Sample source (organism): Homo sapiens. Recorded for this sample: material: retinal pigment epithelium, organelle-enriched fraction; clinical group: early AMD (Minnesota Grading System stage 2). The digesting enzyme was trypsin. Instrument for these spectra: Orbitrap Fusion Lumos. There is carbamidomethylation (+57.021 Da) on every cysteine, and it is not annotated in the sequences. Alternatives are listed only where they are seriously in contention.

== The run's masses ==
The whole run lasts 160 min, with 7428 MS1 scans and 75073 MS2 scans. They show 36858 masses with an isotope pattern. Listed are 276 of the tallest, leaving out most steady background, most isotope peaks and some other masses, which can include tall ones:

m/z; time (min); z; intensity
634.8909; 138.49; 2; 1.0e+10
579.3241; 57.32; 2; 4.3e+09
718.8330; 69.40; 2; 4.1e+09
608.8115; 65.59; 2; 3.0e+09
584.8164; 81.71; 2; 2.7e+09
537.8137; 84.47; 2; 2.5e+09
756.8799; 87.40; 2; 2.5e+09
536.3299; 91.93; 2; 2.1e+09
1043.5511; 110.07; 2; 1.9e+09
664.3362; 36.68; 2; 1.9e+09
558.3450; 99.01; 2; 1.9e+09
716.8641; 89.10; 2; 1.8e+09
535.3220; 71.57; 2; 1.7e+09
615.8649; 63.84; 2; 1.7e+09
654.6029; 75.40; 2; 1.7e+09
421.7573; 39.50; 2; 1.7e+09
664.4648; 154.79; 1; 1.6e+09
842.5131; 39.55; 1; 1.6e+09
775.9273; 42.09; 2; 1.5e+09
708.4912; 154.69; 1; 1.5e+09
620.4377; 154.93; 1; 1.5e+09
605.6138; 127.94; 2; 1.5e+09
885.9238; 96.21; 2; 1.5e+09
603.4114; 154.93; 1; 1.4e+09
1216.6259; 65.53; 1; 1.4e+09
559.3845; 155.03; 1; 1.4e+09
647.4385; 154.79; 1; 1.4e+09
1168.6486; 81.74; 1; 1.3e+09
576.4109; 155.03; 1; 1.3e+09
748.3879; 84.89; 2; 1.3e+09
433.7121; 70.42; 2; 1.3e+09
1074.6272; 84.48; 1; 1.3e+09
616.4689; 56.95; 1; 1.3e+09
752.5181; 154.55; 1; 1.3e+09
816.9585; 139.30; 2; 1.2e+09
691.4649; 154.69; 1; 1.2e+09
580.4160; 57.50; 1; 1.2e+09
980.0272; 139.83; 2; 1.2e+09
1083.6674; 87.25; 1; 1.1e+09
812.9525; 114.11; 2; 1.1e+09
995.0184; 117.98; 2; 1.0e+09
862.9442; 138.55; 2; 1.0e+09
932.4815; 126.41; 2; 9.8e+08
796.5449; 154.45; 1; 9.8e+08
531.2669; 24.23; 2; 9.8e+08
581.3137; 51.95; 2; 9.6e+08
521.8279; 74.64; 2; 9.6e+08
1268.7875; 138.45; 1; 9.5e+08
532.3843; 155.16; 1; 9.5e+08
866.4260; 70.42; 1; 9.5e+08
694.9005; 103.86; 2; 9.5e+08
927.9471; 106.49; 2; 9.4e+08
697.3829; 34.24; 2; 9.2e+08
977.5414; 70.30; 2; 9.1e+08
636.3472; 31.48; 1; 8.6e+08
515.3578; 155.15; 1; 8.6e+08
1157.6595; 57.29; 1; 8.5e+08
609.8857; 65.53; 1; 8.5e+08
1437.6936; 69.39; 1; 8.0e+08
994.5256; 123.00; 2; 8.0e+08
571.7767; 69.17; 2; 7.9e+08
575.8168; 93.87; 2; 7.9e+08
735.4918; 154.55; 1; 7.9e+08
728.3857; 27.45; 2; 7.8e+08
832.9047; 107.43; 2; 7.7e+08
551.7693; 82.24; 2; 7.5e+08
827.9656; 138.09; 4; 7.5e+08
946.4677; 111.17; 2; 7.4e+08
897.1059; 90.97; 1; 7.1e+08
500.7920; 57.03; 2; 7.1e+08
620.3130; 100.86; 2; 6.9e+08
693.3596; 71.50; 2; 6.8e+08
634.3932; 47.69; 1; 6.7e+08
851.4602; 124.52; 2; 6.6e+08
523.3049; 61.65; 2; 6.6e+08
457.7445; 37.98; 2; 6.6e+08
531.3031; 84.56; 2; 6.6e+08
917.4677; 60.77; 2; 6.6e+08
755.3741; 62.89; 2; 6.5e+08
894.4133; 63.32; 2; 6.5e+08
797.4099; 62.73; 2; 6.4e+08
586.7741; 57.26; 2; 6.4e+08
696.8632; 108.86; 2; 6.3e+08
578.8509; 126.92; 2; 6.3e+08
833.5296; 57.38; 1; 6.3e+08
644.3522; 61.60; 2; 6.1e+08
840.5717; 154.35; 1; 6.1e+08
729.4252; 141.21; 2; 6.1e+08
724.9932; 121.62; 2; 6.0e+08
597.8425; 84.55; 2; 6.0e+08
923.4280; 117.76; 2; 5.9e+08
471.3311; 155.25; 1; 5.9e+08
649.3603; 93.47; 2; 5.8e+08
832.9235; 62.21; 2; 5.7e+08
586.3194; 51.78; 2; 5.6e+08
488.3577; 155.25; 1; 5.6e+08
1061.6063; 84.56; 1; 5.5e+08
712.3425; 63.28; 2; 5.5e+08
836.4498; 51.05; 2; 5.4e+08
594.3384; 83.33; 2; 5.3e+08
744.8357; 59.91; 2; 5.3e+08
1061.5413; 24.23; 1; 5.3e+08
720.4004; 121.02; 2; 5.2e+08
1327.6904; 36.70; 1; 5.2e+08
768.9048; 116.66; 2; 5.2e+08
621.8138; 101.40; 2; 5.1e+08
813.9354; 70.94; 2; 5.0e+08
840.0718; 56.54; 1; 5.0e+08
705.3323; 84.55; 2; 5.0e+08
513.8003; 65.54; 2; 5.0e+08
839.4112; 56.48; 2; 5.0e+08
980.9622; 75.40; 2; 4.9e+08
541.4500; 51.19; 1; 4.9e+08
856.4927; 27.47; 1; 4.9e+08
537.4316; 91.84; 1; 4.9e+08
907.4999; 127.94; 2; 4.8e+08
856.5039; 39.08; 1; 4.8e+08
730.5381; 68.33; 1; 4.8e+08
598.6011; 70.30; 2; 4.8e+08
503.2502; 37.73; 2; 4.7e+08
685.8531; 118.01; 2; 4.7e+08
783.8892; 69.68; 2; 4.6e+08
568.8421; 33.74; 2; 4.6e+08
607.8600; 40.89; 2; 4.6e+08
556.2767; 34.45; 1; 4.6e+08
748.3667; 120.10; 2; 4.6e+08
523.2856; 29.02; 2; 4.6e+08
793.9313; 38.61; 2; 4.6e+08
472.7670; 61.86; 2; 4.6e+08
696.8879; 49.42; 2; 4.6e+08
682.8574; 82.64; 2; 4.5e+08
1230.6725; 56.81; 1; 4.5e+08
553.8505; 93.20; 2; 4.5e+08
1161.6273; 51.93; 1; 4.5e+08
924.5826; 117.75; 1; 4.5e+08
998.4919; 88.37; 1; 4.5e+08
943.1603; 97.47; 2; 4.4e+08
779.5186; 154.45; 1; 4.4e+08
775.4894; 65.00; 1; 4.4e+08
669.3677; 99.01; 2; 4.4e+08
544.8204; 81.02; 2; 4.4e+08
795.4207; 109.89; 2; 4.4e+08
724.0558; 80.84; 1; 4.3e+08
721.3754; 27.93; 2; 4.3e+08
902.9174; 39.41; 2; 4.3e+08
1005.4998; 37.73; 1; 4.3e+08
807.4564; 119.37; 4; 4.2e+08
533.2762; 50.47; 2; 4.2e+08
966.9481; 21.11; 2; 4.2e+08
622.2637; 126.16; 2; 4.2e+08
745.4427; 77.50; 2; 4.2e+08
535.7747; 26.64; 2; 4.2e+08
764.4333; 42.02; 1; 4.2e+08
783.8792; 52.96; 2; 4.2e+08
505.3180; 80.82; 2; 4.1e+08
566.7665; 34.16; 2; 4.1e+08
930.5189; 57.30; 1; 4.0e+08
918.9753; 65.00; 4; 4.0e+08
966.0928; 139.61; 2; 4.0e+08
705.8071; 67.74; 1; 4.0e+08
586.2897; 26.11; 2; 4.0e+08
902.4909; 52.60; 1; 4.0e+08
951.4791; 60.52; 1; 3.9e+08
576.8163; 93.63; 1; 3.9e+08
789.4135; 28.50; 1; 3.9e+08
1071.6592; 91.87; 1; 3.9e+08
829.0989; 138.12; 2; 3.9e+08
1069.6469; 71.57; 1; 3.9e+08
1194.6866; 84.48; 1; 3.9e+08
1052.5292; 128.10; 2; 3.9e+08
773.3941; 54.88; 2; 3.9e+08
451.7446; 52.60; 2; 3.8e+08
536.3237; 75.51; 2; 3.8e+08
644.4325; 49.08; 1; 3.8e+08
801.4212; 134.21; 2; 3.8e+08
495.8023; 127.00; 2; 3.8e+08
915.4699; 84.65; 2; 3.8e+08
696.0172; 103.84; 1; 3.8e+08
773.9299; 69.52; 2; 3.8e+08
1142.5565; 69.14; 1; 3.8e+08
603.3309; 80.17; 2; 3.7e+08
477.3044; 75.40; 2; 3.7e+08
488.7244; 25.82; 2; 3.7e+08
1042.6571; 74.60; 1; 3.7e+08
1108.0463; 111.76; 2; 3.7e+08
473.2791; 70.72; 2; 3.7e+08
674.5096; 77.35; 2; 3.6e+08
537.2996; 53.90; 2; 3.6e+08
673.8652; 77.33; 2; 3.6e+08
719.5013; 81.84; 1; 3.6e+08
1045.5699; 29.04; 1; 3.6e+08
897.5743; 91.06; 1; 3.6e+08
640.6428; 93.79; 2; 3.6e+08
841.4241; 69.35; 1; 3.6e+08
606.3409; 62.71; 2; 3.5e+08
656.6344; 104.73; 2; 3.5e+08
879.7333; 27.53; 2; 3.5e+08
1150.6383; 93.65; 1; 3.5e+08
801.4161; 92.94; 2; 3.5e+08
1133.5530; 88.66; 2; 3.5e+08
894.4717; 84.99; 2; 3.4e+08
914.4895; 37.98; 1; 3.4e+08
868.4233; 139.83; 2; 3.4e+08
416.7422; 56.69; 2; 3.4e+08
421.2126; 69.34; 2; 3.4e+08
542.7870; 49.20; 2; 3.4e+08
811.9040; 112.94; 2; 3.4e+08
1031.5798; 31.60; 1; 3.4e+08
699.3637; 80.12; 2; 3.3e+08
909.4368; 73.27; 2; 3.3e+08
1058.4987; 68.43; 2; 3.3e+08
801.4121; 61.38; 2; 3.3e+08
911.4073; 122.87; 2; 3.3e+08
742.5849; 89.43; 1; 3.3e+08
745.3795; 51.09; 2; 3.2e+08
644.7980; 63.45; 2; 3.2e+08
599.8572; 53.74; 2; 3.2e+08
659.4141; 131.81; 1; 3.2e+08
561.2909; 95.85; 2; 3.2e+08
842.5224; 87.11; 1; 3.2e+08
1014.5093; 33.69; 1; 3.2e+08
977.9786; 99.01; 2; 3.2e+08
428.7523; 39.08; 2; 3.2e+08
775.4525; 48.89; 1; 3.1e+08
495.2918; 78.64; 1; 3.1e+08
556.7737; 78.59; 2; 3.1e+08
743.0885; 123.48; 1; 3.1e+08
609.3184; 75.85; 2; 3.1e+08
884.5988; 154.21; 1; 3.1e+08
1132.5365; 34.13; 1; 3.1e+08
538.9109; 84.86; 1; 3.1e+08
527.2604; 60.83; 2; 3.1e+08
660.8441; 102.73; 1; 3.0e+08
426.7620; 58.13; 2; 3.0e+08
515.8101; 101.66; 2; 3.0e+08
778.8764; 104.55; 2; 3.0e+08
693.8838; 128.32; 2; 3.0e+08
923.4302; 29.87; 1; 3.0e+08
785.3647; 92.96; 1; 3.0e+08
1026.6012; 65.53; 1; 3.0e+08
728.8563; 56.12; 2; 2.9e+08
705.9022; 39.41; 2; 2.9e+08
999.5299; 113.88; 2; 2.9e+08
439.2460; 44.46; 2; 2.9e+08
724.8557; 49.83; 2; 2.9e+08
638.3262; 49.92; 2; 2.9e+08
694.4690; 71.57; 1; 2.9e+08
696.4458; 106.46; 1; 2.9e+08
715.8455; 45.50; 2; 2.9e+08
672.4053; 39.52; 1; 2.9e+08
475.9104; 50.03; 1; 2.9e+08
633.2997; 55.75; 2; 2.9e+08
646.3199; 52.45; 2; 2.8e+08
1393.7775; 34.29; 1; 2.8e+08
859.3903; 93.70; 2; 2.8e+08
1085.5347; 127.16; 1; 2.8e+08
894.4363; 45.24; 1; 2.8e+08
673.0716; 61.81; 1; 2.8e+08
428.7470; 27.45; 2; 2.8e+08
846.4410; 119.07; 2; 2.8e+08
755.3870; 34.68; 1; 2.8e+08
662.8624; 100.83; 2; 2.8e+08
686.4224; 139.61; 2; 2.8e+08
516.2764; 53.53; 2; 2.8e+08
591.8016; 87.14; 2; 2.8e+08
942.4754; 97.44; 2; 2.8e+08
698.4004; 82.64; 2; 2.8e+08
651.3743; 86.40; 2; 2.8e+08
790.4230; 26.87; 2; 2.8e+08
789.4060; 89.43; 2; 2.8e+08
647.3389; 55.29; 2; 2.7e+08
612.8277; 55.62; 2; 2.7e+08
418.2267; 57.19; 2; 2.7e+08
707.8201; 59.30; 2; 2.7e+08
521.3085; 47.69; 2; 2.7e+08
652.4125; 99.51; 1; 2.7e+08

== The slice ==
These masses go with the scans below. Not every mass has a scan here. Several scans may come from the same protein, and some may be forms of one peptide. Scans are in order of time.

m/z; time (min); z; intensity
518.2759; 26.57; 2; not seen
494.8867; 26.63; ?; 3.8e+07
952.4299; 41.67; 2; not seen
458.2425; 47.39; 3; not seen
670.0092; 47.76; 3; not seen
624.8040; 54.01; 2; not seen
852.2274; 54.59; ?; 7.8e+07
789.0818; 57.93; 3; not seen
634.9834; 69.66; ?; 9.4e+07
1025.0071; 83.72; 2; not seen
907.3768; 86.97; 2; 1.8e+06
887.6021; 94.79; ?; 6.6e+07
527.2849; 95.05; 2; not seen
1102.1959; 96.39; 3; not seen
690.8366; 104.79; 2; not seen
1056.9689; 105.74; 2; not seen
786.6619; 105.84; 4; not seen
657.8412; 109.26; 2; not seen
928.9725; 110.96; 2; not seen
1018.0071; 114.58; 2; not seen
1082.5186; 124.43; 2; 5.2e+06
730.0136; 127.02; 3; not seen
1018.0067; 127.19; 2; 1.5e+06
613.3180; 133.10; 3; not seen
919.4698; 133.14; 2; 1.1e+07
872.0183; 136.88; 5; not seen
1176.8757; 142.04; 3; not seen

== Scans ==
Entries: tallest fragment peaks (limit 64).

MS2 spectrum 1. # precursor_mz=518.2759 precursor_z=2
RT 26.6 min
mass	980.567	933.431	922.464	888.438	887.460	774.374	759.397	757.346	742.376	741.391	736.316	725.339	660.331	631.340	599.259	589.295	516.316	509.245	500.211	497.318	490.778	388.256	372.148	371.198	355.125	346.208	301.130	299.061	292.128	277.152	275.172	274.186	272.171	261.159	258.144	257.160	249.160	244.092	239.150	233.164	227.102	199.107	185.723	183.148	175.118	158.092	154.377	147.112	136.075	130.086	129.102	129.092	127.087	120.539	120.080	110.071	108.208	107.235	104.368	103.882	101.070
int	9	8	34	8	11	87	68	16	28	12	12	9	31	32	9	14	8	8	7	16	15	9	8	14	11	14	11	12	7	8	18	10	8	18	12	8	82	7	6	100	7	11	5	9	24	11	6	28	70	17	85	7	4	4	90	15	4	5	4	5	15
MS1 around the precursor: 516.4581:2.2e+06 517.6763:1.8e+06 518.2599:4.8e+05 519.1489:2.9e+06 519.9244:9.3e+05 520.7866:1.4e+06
Peak annotations:
101.07 Q immonium
129.10 y1-H2O
130.09 y1-NH3
136.08 Y immonium
147.11 y1
249.16 a2
257.16 y2-H2O
258.14 y2-NH3
275.17 y2
277.15 b2
371.20 y6-H2O++
372.15 int QDQ
388.26 y3
516.32 y4
631.34 y5
741.39 y6-H2O
742.38 y6-NH3
759.40 y6
922.46 y7
Peptide: LYQDQLQK
Probability: 99%
Source protein: Torsin-1B (TOR1B, O14657)

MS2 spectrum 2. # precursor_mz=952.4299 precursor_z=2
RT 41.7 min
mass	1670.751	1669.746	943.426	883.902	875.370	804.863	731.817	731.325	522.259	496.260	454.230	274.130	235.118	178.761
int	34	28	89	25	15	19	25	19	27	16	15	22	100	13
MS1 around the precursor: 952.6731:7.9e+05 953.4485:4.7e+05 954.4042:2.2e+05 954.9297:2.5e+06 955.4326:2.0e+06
Peak annotations:
235.12 b2
274.13 b3-H2O
454.23 int PGLGE
496.26 y4
731.33 b14-H2O++
731.82 b14-NH3++
804.86 b15-H2O++
883.90 y16++
943.43 precursor-H2O++
1669.75 y15
1670.75 y15 isotope
Peptide: HPGLGEYAACQSHAFMK
Probability: 60%
Source protein: Transmembrane protein 141 (TMEM141, Q96I45), if the peptide is right

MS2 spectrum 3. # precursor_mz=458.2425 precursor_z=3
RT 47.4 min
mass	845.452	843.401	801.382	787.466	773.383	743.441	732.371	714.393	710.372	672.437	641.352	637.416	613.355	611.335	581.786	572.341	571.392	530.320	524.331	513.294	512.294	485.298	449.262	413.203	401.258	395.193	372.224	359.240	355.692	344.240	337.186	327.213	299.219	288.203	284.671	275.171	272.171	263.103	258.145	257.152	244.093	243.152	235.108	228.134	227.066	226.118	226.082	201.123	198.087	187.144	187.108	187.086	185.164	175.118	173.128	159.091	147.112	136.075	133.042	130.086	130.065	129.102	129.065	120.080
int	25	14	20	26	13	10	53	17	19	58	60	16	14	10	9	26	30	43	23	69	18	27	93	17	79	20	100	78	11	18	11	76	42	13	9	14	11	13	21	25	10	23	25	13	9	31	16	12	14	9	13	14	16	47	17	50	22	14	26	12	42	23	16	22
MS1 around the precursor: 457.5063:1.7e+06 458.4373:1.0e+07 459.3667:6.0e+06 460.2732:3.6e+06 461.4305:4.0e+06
Peak annotations:
129.10 y1-H2O
130.09 y1-NH3
133.04 C(cam) immonium
147.11 y1
159.09 W immonium
257.15 b4++
258.15 y2-NH3
275.17 y2
299.22 a3
327.21 b3
372.22 y3
485.30 a4
513.29 b4
572.34 y5
613.36 a5
641.35 b5
732.37 y6
773.38 a6
801.38 b6
843.40 y7-NH3
Peptide: RGIWQCLSPQK
Probability: 99%
Source protein: RPE-retinal G protein-coupled receptor (RGR, P47804)

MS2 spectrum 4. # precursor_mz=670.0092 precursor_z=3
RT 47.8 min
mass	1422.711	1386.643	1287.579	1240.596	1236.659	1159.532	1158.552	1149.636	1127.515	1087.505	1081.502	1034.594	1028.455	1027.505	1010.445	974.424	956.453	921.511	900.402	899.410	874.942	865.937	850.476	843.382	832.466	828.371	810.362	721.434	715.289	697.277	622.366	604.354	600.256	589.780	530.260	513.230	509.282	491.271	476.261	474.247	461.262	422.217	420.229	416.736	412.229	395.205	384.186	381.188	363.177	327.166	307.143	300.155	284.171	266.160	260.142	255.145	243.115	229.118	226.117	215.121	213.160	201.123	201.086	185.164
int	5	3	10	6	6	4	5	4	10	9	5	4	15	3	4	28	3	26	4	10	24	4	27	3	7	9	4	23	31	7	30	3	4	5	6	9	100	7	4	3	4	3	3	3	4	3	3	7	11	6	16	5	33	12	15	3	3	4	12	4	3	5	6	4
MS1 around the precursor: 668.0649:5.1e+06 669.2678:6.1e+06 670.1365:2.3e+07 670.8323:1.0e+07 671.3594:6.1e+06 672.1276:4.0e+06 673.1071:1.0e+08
Peak annotations:
185.16 int VL-CO
201.09 int AE
201.12 int DL-CO
213.16 int VL
226.12 int PQ
229.12 int DL
243.12 b2-NH3
255.15 y4++
260.14 b2
266.16 y2-H2O
284.17 y2
300.16 int DLA
327.17 int PGAT
363.18 int PQH
384.19 int PGATG
395.21 y3-NH3
412.23 y3
416.74 y7-H2O++
461.26 y8++
476.26 int LPQH
491.27 y4-H2O
509.28 y4
513.23 int PGATGE
622.37 y5
721.43 y6
832.47 y7-H2O
850.48 y7
865.94 y17-H2O++
874.94 y17++
921.51 y8
974.42 b10
1034.59 y9
1087.51 b11
1158.55 b12
1236.66 y11
1287.58 b13
1386.64 b14
1422.71 y13
Peptide: MKPGATGESDLAEVLPQHK
Probability: 99%
Source protein: Acyl-CoA dehydrogenase family member 11 (ACAD11, Q709F0)

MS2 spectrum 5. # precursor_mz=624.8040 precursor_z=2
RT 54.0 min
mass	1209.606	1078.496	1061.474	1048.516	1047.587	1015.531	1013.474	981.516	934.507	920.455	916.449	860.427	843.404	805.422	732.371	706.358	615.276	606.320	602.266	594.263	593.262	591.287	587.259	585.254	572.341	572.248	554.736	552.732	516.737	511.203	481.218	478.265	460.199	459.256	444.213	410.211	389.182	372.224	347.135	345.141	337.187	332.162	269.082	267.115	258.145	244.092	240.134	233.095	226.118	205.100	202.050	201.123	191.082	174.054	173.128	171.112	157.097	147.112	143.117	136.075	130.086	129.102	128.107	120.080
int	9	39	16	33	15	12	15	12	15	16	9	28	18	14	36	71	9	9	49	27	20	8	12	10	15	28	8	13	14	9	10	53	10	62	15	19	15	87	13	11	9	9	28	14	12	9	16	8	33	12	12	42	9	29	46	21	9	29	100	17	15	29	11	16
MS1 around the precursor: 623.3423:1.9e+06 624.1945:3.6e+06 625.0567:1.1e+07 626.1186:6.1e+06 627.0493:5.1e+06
Compared with scan 3, this peptide measures about 124.11 Da lighter. Recurring here: scan 3's y1, y3, y5 and y6. Moved by the same mass: that scan's b4 to 389.18 (b3 here).
Peak annotations:
129.10 y1-H2O
130.09 y1-NH3
143.12 a2
147.11 y1
171.11 b2
258.15 y2-NH3
372.22 y3
389.18 b3
459.26 y4
572.34 y5
732.37 y6
843.40 y7-NH3
860.43 y7
1061.47 y8-NH3
1078.50 y8
Peptide: GIW[Dioxidation]QCLSPQK
Probability: 90%
Source protein: RPE-retinal G protein-coupled receptor (RGR, P47804)

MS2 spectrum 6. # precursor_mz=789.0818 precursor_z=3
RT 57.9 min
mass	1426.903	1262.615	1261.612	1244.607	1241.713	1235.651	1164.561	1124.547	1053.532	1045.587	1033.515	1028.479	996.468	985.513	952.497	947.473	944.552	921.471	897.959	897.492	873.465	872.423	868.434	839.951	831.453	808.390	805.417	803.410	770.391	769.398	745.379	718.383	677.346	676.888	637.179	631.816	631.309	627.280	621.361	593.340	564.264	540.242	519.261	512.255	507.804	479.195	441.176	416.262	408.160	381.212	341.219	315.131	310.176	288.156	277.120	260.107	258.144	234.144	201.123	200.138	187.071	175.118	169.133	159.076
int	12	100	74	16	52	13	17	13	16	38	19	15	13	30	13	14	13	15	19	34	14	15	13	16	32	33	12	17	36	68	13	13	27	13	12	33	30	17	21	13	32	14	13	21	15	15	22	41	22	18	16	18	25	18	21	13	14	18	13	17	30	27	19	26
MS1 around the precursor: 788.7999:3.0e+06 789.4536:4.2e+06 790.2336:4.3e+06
Peak annotations:
441.18 b4
540.24 b5
621.36 y11++
627.28 b6
718.38 y6
831.45 y7
944.55 y8
996.47 b10
1045.59 y9
1124.55 b11
1241.71 y11
Peptide: SSHEVSLQAGQPVTILEAQDKK
Probability: 90%
Source protein: Rho guanine nucleotide exchange factor 37 (ARHGEF37, A1IGU5)

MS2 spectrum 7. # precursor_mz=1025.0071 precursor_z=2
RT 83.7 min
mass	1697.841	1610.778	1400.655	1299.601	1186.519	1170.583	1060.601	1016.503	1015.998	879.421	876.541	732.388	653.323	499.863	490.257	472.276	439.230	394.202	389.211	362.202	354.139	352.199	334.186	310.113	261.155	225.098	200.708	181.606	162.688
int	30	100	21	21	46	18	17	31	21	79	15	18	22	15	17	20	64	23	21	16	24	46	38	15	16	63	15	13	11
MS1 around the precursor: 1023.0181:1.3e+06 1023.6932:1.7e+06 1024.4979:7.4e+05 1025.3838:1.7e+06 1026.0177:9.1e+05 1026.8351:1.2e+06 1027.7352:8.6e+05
Peak annotations:
225.10 int HS
261.16 y2
334.19 b3-H2O
352.20 b3
389.21 y4
439.23 b4
490.26 y5
653.32 y6
879.42 y8
1016.00 precursor-H2O++
1016.50 precursor-NH3++
1170.58 b10
1186.52 y10
1299.60 y11
1400.66 y12
1610.78 y14
1697.84 y15
Peptide: ITHSPLTICFPEYTGANK
Probability: 99%
Source protein: Guanine nucleotide-binding protein G(i) subunit alpha-2 (GNAI2, P04899)

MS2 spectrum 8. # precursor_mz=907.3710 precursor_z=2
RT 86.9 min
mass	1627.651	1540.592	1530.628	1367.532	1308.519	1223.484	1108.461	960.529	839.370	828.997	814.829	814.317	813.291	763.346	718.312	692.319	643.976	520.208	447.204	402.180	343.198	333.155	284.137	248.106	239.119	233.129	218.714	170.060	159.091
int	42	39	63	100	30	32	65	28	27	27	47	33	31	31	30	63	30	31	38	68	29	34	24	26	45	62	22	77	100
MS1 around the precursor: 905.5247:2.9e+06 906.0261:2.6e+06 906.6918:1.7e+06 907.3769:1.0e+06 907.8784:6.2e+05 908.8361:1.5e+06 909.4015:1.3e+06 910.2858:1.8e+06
Peak annotations:
159.09 W immonium
284.14 b2
333.16 y3-H2O
447.20 b3
692.32 y6
763.35 y7
814.32 y15++
1108.46 y10
1223.48 y11
1367.53 y13
1530.63 y14
1627.65 y15
Peptide: WPYGSDGCQAHGFQGF
Probability: 90%
Source protein: RPE-retinal G protein-coupled receptor (RGR, P47804)

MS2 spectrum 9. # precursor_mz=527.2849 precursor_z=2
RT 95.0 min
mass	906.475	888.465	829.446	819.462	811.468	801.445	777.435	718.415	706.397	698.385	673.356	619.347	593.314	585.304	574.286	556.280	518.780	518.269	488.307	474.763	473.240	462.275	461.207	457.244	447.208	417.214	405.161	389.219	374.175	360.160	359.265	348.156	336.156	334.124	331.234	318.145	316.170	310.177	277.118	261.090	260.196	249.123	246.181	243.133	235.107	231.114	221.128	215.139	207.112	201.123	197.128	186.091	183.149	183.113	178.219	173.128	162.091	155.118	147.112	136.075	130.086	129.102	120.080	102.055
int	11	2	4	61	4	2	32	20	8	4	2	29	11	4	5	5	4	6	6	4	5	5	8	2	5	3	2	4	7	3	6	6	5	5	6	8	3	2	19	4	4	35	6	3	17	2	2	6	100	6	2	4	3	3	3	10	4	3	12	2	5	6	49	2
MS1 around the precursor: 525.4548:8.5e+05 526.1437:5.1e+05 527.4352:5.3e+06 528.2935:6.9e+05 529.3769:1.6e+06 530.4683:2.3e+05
Peak annotations:
102.06 E immonium
120.08 F immonium
129.10 y1-H2O
130.09 y1-NH3
147.11 y1
173.13 int TV-CO
183.11 int TV-H2O
201.12 int TV
207.11 a2
221.13 int FT-CO
231.11 int VM
235.11 b2
246.18 y2
249.12 int FT
261.09 int ME
310.18 y5++
318.15 b3-H2O
336.16 b3
359.27 y3
360.16 int VME
374.18 int MEL
417.21 b4-H2O
461.21 int TVME
473.24 int VMEL
474.76 y8-H2O++
488.31 y4
619.35 y5
718.42 y6
801.45 y7-H2O
819.46 y7
Peptide: SFTVMELVK
Probability: 99%
Source protein: Endoribonuclease LACTB2 (LACTB2, Q53H82)
Apparently also in the isolation window: ELLIQFYK (2+, m/z 527.30): b2 243.13, y3 457.24, y4 585.30, y5 698.39, y6 811.47

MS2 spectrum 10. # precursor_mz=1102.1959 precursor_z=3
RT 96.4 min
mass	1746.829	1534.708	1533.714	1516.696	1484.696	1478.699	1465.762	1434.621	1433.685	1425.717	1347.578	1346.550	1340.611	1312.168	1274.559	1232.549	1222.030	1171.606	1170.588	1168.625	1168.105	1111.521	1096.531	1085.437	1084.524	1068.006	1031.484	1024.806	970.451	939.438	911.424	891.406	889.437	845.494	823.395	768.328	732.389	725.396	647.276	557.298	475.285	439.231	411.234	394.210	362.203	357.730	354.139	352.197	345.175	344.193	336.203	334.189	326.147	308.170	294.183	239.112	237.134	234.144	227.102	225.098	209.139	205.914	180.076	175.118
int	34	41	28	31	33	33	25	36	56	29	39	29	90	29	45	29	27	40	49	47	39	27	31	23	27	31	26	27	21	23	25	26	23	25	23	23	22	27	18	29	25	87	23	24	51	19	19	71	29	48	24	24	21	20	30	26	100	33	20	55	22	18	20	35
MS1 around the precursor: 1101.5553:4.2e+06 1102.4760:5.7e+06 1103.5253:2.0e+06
Relative to scan 7, this peptide measures about 1255.57 Da heavier. The peaks in common include that scan's b3, b4 and b10.
Peak annotations:
234.14 y2
326.15 int THS
334.19 b3-H2O
344.19 y3-H2O
345.18 y3-NH3
352.20 b3
362.20 y3
411.23 a4
439.23 b4
475.29 y4
725.40 y6
845.49 b8-H2O
1068.01 y19++
1096.53 precursor-NH3+++
1111.52 y10
1170.59 b10
1433.69 y25++
Peptide: ITHSPLTICFPEYTGANKYDEAASYIQSK
Probability: 90%
Source protein: Guanine nucleotide-binding protein G(i) subunit alpha-2 (GNAI2, P04899)

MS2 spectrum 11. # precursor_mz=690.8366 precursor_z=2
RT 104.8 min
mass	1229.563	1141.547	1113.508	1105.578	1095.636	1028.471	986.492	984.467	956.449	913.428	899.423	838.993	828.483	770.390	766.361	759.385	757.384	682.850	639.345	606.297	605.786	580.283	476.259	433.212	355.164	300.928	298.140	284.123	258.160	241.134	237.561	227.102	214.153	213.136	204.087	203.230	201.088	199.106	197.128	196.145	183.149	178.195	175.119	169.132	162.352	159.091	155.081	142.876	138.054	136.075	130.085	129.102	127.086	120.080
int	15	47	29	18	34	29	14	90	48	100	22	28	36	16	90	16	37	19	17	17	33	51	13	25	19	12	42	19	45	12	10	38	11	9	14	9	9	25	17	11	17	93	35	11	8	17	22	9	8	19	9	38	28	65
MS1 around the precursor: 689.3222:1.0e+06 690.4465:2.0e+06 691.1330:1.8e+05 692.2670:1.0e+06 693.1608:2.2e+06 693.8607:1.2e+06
Peak annotations:
120.08 F immonium
159.09 W immonium
175.12 y1
284.12 int GPE
298.14 int PEA
433.21 y4
580.28 y5
605.79 y10++
766.36 y6
913.43 y7
984.47 y8
1113.51 y9
Peptide: LGPEAFWFNSGR
Probability: 99%
Source protein: Mannosyl-oligosaccharide 1,2-alpha-mannosidase IC (MAN1C1, Q9NR34)

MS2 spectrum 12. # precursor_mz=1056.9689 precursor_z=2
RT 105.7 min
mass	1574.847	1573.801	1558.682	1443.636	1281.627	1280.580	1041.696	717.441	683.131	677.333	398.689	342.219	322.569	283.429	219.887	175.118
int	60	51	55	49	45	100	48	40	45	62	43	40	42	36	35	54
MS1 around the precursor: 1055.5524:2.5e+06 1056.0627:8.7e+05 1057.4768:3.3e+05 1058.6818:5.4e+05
Peak annotations:
175.12 y1
677.33 y5
1280.58 y11
1443.64 y12
1558.68 y13
Peptide: APEAWDYGQGFVN[Deamidated]EEMIR
Probability: 85%
Source protein: NADH-cytochrome b5 reductase 3 (CYB5R3, P00387)

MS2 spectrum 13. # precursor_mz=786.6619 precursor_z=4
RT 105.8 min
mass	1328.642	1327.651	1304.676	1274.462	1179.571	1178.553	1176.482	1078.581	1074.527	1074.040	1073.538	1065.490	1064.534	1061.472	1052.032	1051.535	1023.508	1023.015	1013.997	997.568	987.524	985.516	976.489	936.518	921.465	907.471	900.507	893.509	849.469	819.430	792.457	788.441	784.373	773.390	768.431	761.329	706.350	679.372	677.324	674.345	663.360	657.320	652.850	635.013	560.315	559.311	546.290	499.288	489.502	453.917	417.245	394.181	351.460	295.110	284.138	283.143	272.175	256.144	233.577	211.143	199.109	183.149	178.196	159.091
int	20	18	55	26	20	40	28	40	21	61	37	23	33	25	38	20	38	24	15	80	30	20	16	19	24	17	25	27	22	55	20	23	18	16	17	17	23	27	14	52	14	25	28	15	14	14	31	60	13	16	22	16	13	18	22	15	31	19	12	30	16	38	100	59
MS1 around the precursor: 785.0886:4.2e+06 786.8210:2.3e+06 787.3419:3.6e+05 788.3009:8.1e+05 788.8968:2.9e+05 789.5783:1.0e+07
Peak annotations: no ion series assigned
Peptide: no confident match
Some peaks fit a peptide that may have been co-isolated: TPLQHELPAWSERPPTFGTPLLQEAQAK (4+, m/z 786.41): b2 199.11, y4 417.25, y5 546.29, y6 674.35, b6 706.35, b7 819.43, b9 987.52, y9 997.57

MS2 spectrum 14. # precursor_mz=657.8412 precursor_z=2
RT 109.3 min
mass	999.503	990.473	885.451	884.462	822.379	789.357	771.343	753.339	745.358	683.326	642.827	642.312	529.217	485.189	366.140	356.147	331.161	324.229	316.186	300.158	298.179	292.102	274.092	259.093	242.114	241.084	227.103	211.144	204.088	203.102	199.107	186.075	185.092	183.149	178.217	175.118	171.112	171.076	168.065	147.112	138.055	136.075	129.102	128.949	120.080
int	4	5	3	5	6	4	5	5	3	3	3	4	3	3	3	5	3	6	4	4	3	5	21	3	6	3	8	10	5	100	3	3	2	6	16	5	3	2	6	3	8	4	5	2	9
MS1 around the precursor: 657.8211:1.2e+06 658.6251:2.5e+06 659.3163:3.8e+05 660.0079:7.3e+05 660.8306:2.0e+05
Peak annotations:
171.08 b2-H2O
183.15 int PL-CO
185.09 y2-H2O
199.11 int EP-CO
203.10 y2
211.14 int PL
227.10 int EP
242.11 b3-H2O
298.18 y3-H2O
316.19 y3
324.23 int PLL
331.16 b4
529.22 b6-H2O
642.31 b7-H2O
771.34 b8-H2O
789.36 b8
999.50 b10
Peptide: STAASELEPLLPS
Probability: 90%
Source protein: Lysosomal amino acid transporter 1 homolog (SLC66A1, Q6ZP29)

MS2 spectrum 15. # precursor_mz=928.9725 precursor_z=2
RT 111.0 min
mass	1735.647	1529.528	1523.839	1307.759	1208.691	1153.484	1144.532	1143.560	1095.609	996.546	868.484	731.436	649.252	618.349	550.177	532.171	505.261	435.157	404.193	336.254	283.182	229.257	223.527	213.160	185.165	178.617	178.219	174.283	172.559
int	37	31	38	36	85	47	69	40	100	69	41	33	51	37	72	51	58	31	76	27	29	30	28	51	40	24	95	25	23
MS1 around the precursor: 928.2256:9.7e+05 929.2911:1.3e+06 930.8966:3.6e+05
Peak annotations:
185.17 int VI-CO
213.16 int VI
435.16 b4
505.26 y4
532.17 b5-H2O
550.18 b5
618.35 y5
649.25 b6
731.44 y6
868.48 y7
996.55 y8
1095.61 y9
1208.69 y10
1307.76 y11
1523.84 y13
Peptide: DSMTDVIVQHLITEQK
Probability: 99%
Source protein: Intraflagellar transport protein 122 homolog (IFT122, Q9HBG6)

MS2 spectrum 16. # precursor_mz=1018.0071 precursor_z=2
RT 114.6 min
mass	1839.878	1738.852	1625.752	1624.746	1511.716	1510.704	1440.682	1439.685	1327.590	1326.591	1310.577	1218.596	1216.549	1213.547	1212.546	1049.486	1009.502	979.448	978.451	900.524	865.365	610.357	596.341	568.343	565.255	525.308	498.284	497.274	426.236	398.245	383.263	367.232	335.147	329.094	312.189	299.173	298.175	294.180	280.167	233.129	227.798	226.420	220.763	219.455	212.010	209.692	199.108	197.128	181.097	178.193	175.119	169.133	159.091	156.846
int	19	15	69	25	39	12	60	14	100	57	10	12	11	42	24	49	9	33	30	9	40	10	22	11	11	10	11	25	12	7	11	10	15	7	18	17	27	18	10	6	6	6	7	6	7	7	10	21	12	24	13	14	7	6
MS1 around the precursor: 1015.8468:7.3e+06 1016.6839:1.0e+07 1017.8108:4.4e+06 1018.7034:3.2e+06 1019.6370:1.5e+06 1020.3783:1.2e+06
Peak annotations:
169.13 a2
175.12 y1
197.13 b2
280.17 b3-H2O
294.18 int PTI-H2O
298.18 b3
299.17 int INA
312.19 int PTI
335.15 y2
426.24 int PTIN
497.27 int PTINA
525.31 b5
565.26 y4
568.34 a6
596.34 b6
610.36 int PTINAI
865.37 y7
978.45 y8
979.45 y8 isotope
1009.50 precursor-NH3++
1049.49 y9
1212.55 y10
1326.59 y11
1439.69 y12
1510.70 y13
1624.75 y14
Peptide: VPTINAINYALGNEMVCR
Probability: 99%
Source protein: RPE-retinal G protein-coupled receptor (RGR, P47804)

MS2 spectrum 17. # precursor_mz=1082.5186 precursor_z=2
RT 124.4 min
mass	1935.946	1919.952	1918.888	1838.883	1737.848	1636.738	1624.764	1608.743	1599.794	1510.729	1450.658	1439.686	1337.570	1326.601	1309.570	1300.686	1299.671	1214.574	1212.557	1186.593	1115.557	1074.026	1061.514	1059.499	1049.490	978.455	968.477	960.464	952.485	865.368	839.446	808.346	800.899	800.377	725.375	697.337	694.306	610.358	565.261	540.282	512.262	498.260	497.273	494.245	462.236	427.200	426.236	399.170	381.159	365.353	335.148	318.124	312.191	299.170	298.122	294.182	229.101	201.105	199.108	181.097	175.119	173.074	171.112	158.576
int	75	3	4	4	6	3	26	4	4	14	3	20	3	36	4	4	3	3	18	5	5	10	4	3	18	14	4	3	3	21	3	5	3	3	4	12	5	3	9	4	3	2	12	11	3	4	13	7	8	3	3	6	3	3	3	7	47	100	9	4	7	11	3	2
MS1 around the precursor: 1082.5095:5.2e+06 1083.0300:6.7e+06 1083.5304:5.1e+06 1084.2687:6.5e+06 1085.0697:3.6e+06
Peak annotations: no ion series assigned
Peptide: no confident match

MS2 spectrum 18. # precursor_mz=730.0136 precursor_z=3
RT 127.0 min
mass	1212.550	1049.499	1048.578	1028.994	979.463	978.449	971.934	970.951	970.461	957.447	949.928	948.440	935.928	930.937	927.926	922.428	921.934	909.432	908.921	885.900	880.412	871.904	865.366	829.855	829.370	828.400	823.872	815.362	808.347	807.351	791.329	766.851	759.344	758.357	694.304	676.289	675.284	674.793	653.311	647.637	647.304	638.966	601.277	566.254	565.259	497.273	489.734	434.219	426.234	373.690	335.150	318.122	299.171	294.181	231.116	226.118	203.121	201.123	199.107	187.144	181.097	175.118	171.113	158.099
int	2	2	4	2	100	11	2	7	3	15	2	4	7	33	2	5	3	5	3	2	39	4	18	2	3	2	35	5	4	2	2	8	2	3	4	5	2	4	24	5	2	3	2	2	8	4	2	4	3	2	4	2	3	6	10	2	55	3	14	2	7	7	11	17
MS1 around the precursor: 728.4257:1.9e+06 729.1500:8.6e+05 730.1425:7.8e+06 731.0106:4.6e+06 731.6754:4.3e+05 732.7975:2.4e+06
Peak annotations: no ion series assigned
Peptide: no peptide assigned

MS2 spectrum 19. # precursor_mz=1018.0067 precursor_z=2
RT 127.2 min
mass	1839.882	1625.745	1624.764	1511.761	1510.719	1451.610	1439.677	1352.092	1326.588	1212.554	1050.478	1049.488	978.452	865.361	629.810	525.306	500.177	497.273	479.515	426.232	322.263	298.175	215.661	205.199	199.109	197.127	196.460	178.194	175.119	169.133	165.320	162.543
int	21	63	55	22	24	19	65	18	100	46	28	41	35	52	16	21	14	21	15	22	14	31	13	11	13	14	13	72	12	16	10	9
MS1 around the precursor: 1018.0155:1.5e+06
The same precursor as scan 16, but 13 min later. The peaks in common include scan 16's y7, y8, y9, y10, y11, y12, y13 and y14.
Peak annotations:
169.13 a2
175.12 y1
197.13 b2
199.11 int PT
298.18 b3
426.23 int PTIN
497.27 int PTINA
525.31 b5
865.36 y7
978.45 y8
1049.49 y9
1212.55 y10
1326.59 y11
1439.68 y12
1510.72 y13
1624.76 y14
Peptide: VPTINAINYALGNEMVCR
Probability: 99%
Source protein: RPE-retinal G protein-coupled receptor (RGR, P47804)

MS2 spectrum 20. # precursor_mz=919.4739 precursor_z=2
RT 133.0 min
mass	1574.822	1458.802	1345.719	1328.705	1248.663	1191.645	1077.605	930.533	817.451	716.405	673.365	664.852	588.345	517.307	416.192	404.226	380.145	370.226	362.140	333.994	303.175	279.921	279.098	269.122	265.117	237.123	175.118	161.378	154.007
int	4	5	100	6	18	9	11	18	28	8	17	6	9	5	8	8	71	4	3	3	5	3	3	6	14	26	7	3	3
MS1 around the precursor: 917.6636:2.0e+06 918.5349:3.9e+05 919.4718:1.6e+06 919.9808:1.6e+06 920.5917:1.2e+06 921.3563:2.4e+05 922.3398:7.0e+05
Peak annotations:
175.12 y1
237.12 a2
265.12 b2
269.12 int PGN
279.10 int YD
303.18 y2
380.15 b3
404.23 y3
416.19 int PGNF
517.31 y4
588.35 y5
664.85 y12-NH3++
673.37 y12++
716.41 y6
817.45 y7
930.53 y8
1077.61 y9
1191.65 y10
1248.66 y11
1345.72 y12
1458.80 y13
Peptide: TYDLPGNFLTQALTQR
Probability: 99%
Source protein: E3 UFM1-protein ligase 1 (UFL1, O94874)

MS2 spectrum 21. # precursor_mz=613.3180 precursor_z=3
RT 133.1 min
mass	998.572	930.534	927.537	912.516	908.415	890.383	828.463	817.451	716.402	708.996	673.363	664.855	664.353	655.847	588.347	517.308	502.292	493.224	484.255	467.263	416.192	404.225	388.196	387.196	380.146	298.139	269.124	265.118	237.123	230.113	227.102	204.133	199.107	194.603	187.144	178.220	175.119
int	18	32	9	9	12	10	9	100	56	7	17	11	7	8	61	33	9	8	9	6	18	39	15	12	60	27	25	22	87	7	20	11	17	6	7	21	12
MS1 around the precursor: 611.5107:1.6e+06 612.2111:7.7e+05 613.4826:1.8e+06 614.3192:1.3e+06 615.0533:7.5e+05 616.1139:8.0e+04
The same neutral mass as scan 20, at another charge and at about the same time. The peaks in common include that scan's y1, y3, y4, y5, y6, y7, y8 and y12++.
Peak annotations:
175.12 y1
230.11 int TQ
237.12 a2
265.12 b2
269.12 int PGN
380.15 b3
387.20 y3-NH3
404.23 y3
416.19 int PGNF
493.22 b4
517.31 y4
588.35 y5
664.35 y12-H2O++
664.86 y12-NH3++
673.36 y12++
716.40 y6
817.45 y7
908.42 b8
912.52 y8-H2O
930.53 y8
Peptide: TYDLPGNFLTQALTQR
Probability: 99%
Source protein: E3 UFM1-protein ligase 1 (UFL1, O94874)

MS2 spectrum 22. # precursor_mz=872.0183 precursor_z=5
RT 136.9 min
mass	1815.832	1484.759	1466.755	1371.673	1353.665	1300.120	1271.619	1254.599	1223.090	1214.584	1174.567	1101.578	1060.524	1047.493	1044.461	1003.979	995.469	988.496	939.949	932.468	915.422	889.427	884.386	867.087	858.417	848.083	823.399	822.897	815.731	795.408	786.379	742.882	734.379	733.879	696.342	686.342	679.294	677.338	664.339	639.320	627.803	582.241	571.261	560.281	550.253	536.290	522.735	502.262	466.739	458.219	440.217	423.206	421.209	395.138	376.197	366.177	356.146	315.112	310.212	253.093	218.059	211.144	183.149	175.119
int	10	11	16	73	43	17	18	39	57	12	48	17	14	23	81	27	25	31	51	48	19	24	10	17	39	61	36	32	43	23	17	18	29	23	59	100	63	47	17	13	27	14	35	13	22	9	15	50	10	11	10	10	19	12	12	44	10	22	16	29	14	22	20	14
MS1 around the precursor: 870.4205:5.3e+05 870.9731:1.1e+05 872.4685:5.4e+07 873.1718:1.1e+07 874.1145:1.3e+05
Peak annotations:
175.12 y1
183.15 int LP-CO
211.14 int LP
218.06 int CG
253.09 b2
310.21 int PLV
315.11 int CGP
356.15 int PEE
366.18 b3
395.14 int YAC
421.21 int PPPE
423.21 int PPPM
466.74 y8++
502.26 y4
522.74 b9++
536.29 int PPPMI
550.25 int PPPEE
560.28 b5
571.26 b10++
582.24 int PPEEE
627.80 b11++
639.32 y5
677.34 b12++
679.29 int PPPEEE
686.34 y12++
696.34 y6
733.88 b13++
734.38 b13++ isotope
742.88 y13++
786.38 b7
795.41 y7
815.73 y21+++
822.90 y14++
823.40 y14++ isotope
848.08 y22+++
858.42 y15++
867.09 y23+++
915.42 b8
932.47 y8
939.95 y16++
995.47 y17-NH3++
1003.98 y17++
1044.46 b9
1047.49 y9
1060.52 y18++
1174.57 y20++
1214.58 y21-NH3++
1223.09 y21++
1254.60 b11
1271.62 y22++
1300.12 y23++
1353.67 b12
1371.67 y12
1466.76 b13
1484.76 y13
Peptide: DHLPPPEEEPLVLMCGPPPMIQYACLPNLDHVGHPTER
Probability: 99%
Source protein: NADH-cytochrome b5 reductase 3 (CYB5R3, P00387)

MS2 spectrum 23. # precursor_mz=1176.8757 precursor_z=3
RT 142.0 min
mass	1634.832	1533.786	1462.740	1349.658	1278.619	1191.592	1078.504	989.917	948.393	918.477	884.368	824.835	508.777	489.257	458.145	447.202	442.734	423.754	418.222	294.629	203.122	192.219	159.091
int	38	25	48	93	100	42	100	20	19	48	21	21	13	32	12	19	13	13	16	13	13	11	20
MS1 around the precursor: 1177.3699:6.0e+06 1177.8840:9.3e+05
Peak annotations:
159.09 W immonium
418.22 y3
447.20 b3
489.26 y4
824.84 b15++
918.48 y9
989.92 b18-NH3++
1078.50 y10
1191.59 y11
1278.62 y12
1349.66 y13
1462.74 y14
1533.79 y15
1634.83 y16
Peptide: WPYGSDGCQAHGFQGFVTALASICSSAAIAWGR
Probability: 90%
Source protein: RPE-retinal G protein-coupled receptor (RGR, P47804)

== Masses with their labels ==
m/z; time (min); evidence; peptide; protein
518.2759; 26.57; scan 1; LYQDQLQK; TOR1B
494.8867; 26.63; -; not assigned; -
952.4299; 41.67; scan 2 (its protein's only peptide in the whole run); HPGLGEYAACQSHAFMK (uncertain); TMEM141, if the peptide is right (rests on one peptide)
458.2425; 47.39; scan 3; RGIWQCLSPQK; RGR
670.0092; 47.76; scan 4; MKPGATGESDLAEVLPQHK; ACAD11
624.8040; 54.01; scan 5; GIW[Dioxidation]QCLSPQK; RGR
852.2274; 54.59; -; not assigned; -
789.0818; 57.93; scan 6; SSHEVSLQAGQPVTILEAQDKK; ARHGEF37
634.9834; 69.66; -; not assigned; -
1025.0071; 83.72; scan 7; ITHSPLTICFPEYTGANK; GNAI2
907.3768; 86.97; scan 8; WPYGSDGCQAHGFQGF; RGR
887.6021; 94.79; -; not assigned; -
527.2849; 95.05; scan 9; SFTVMELVK; LACTB2
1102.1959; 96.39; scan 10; ITHSPLTICFPEYTGANKYDEAASYIQSK; GNAI2
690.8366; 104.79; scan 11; LGPEAFWFNSGR; MAN1C1
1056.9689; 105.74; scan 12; APEAWDYGQGFVN[Deamidated]EEMIR; CYB5R3
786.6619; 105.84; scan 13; not assigned; -
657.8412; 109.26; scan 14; STAASELEPLLPS; SLC66A1
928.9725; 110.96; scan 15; DSMTDVIVQHLITEQK; IFT122
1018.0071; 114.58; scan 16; VPTINAINYALGNEMVCR; RGR
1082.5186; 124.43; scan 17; not assigned; -
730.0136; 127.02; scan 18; not assigned; -
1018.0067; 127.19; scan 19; VPTINAINYALGNEMVCR; RGR
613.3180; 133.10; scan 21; TYDLPGNFLTQALTQR; UFL1
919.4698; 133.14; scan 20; TYDLPGNFLTQALTQR; UFL1
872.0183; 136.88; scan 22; DHLPPPEEEPLVLMCGPPPMIQYACLPNLDHVGHPTER; CYB5R3
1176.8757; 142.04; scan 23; WPYGSDGCQAHGFQGFVTALASICSSAAIAWGR; RGR

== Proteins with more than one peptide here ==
- Scans 3, 5, 8, 16, 19 and 23: 5 peptides of RPE-retinal G protein-coupled receptor (RGR, P47804). These scans cover residues 81-113 and 257-284 of its 291 residues.
- Scans 7 and 10: 2 peptides of Guanine nucleotide-binding protein G(i) subunit alpha-2 (GNAI2, P04899). These scans cover residues 279-307 of its 355 residues.
- Scans 12 and 22: 2 peptides of NADH-cytochrome b5 reductase 3 (CYB5R3, P00387). These scans cover residues 242-297 of its 301 residues.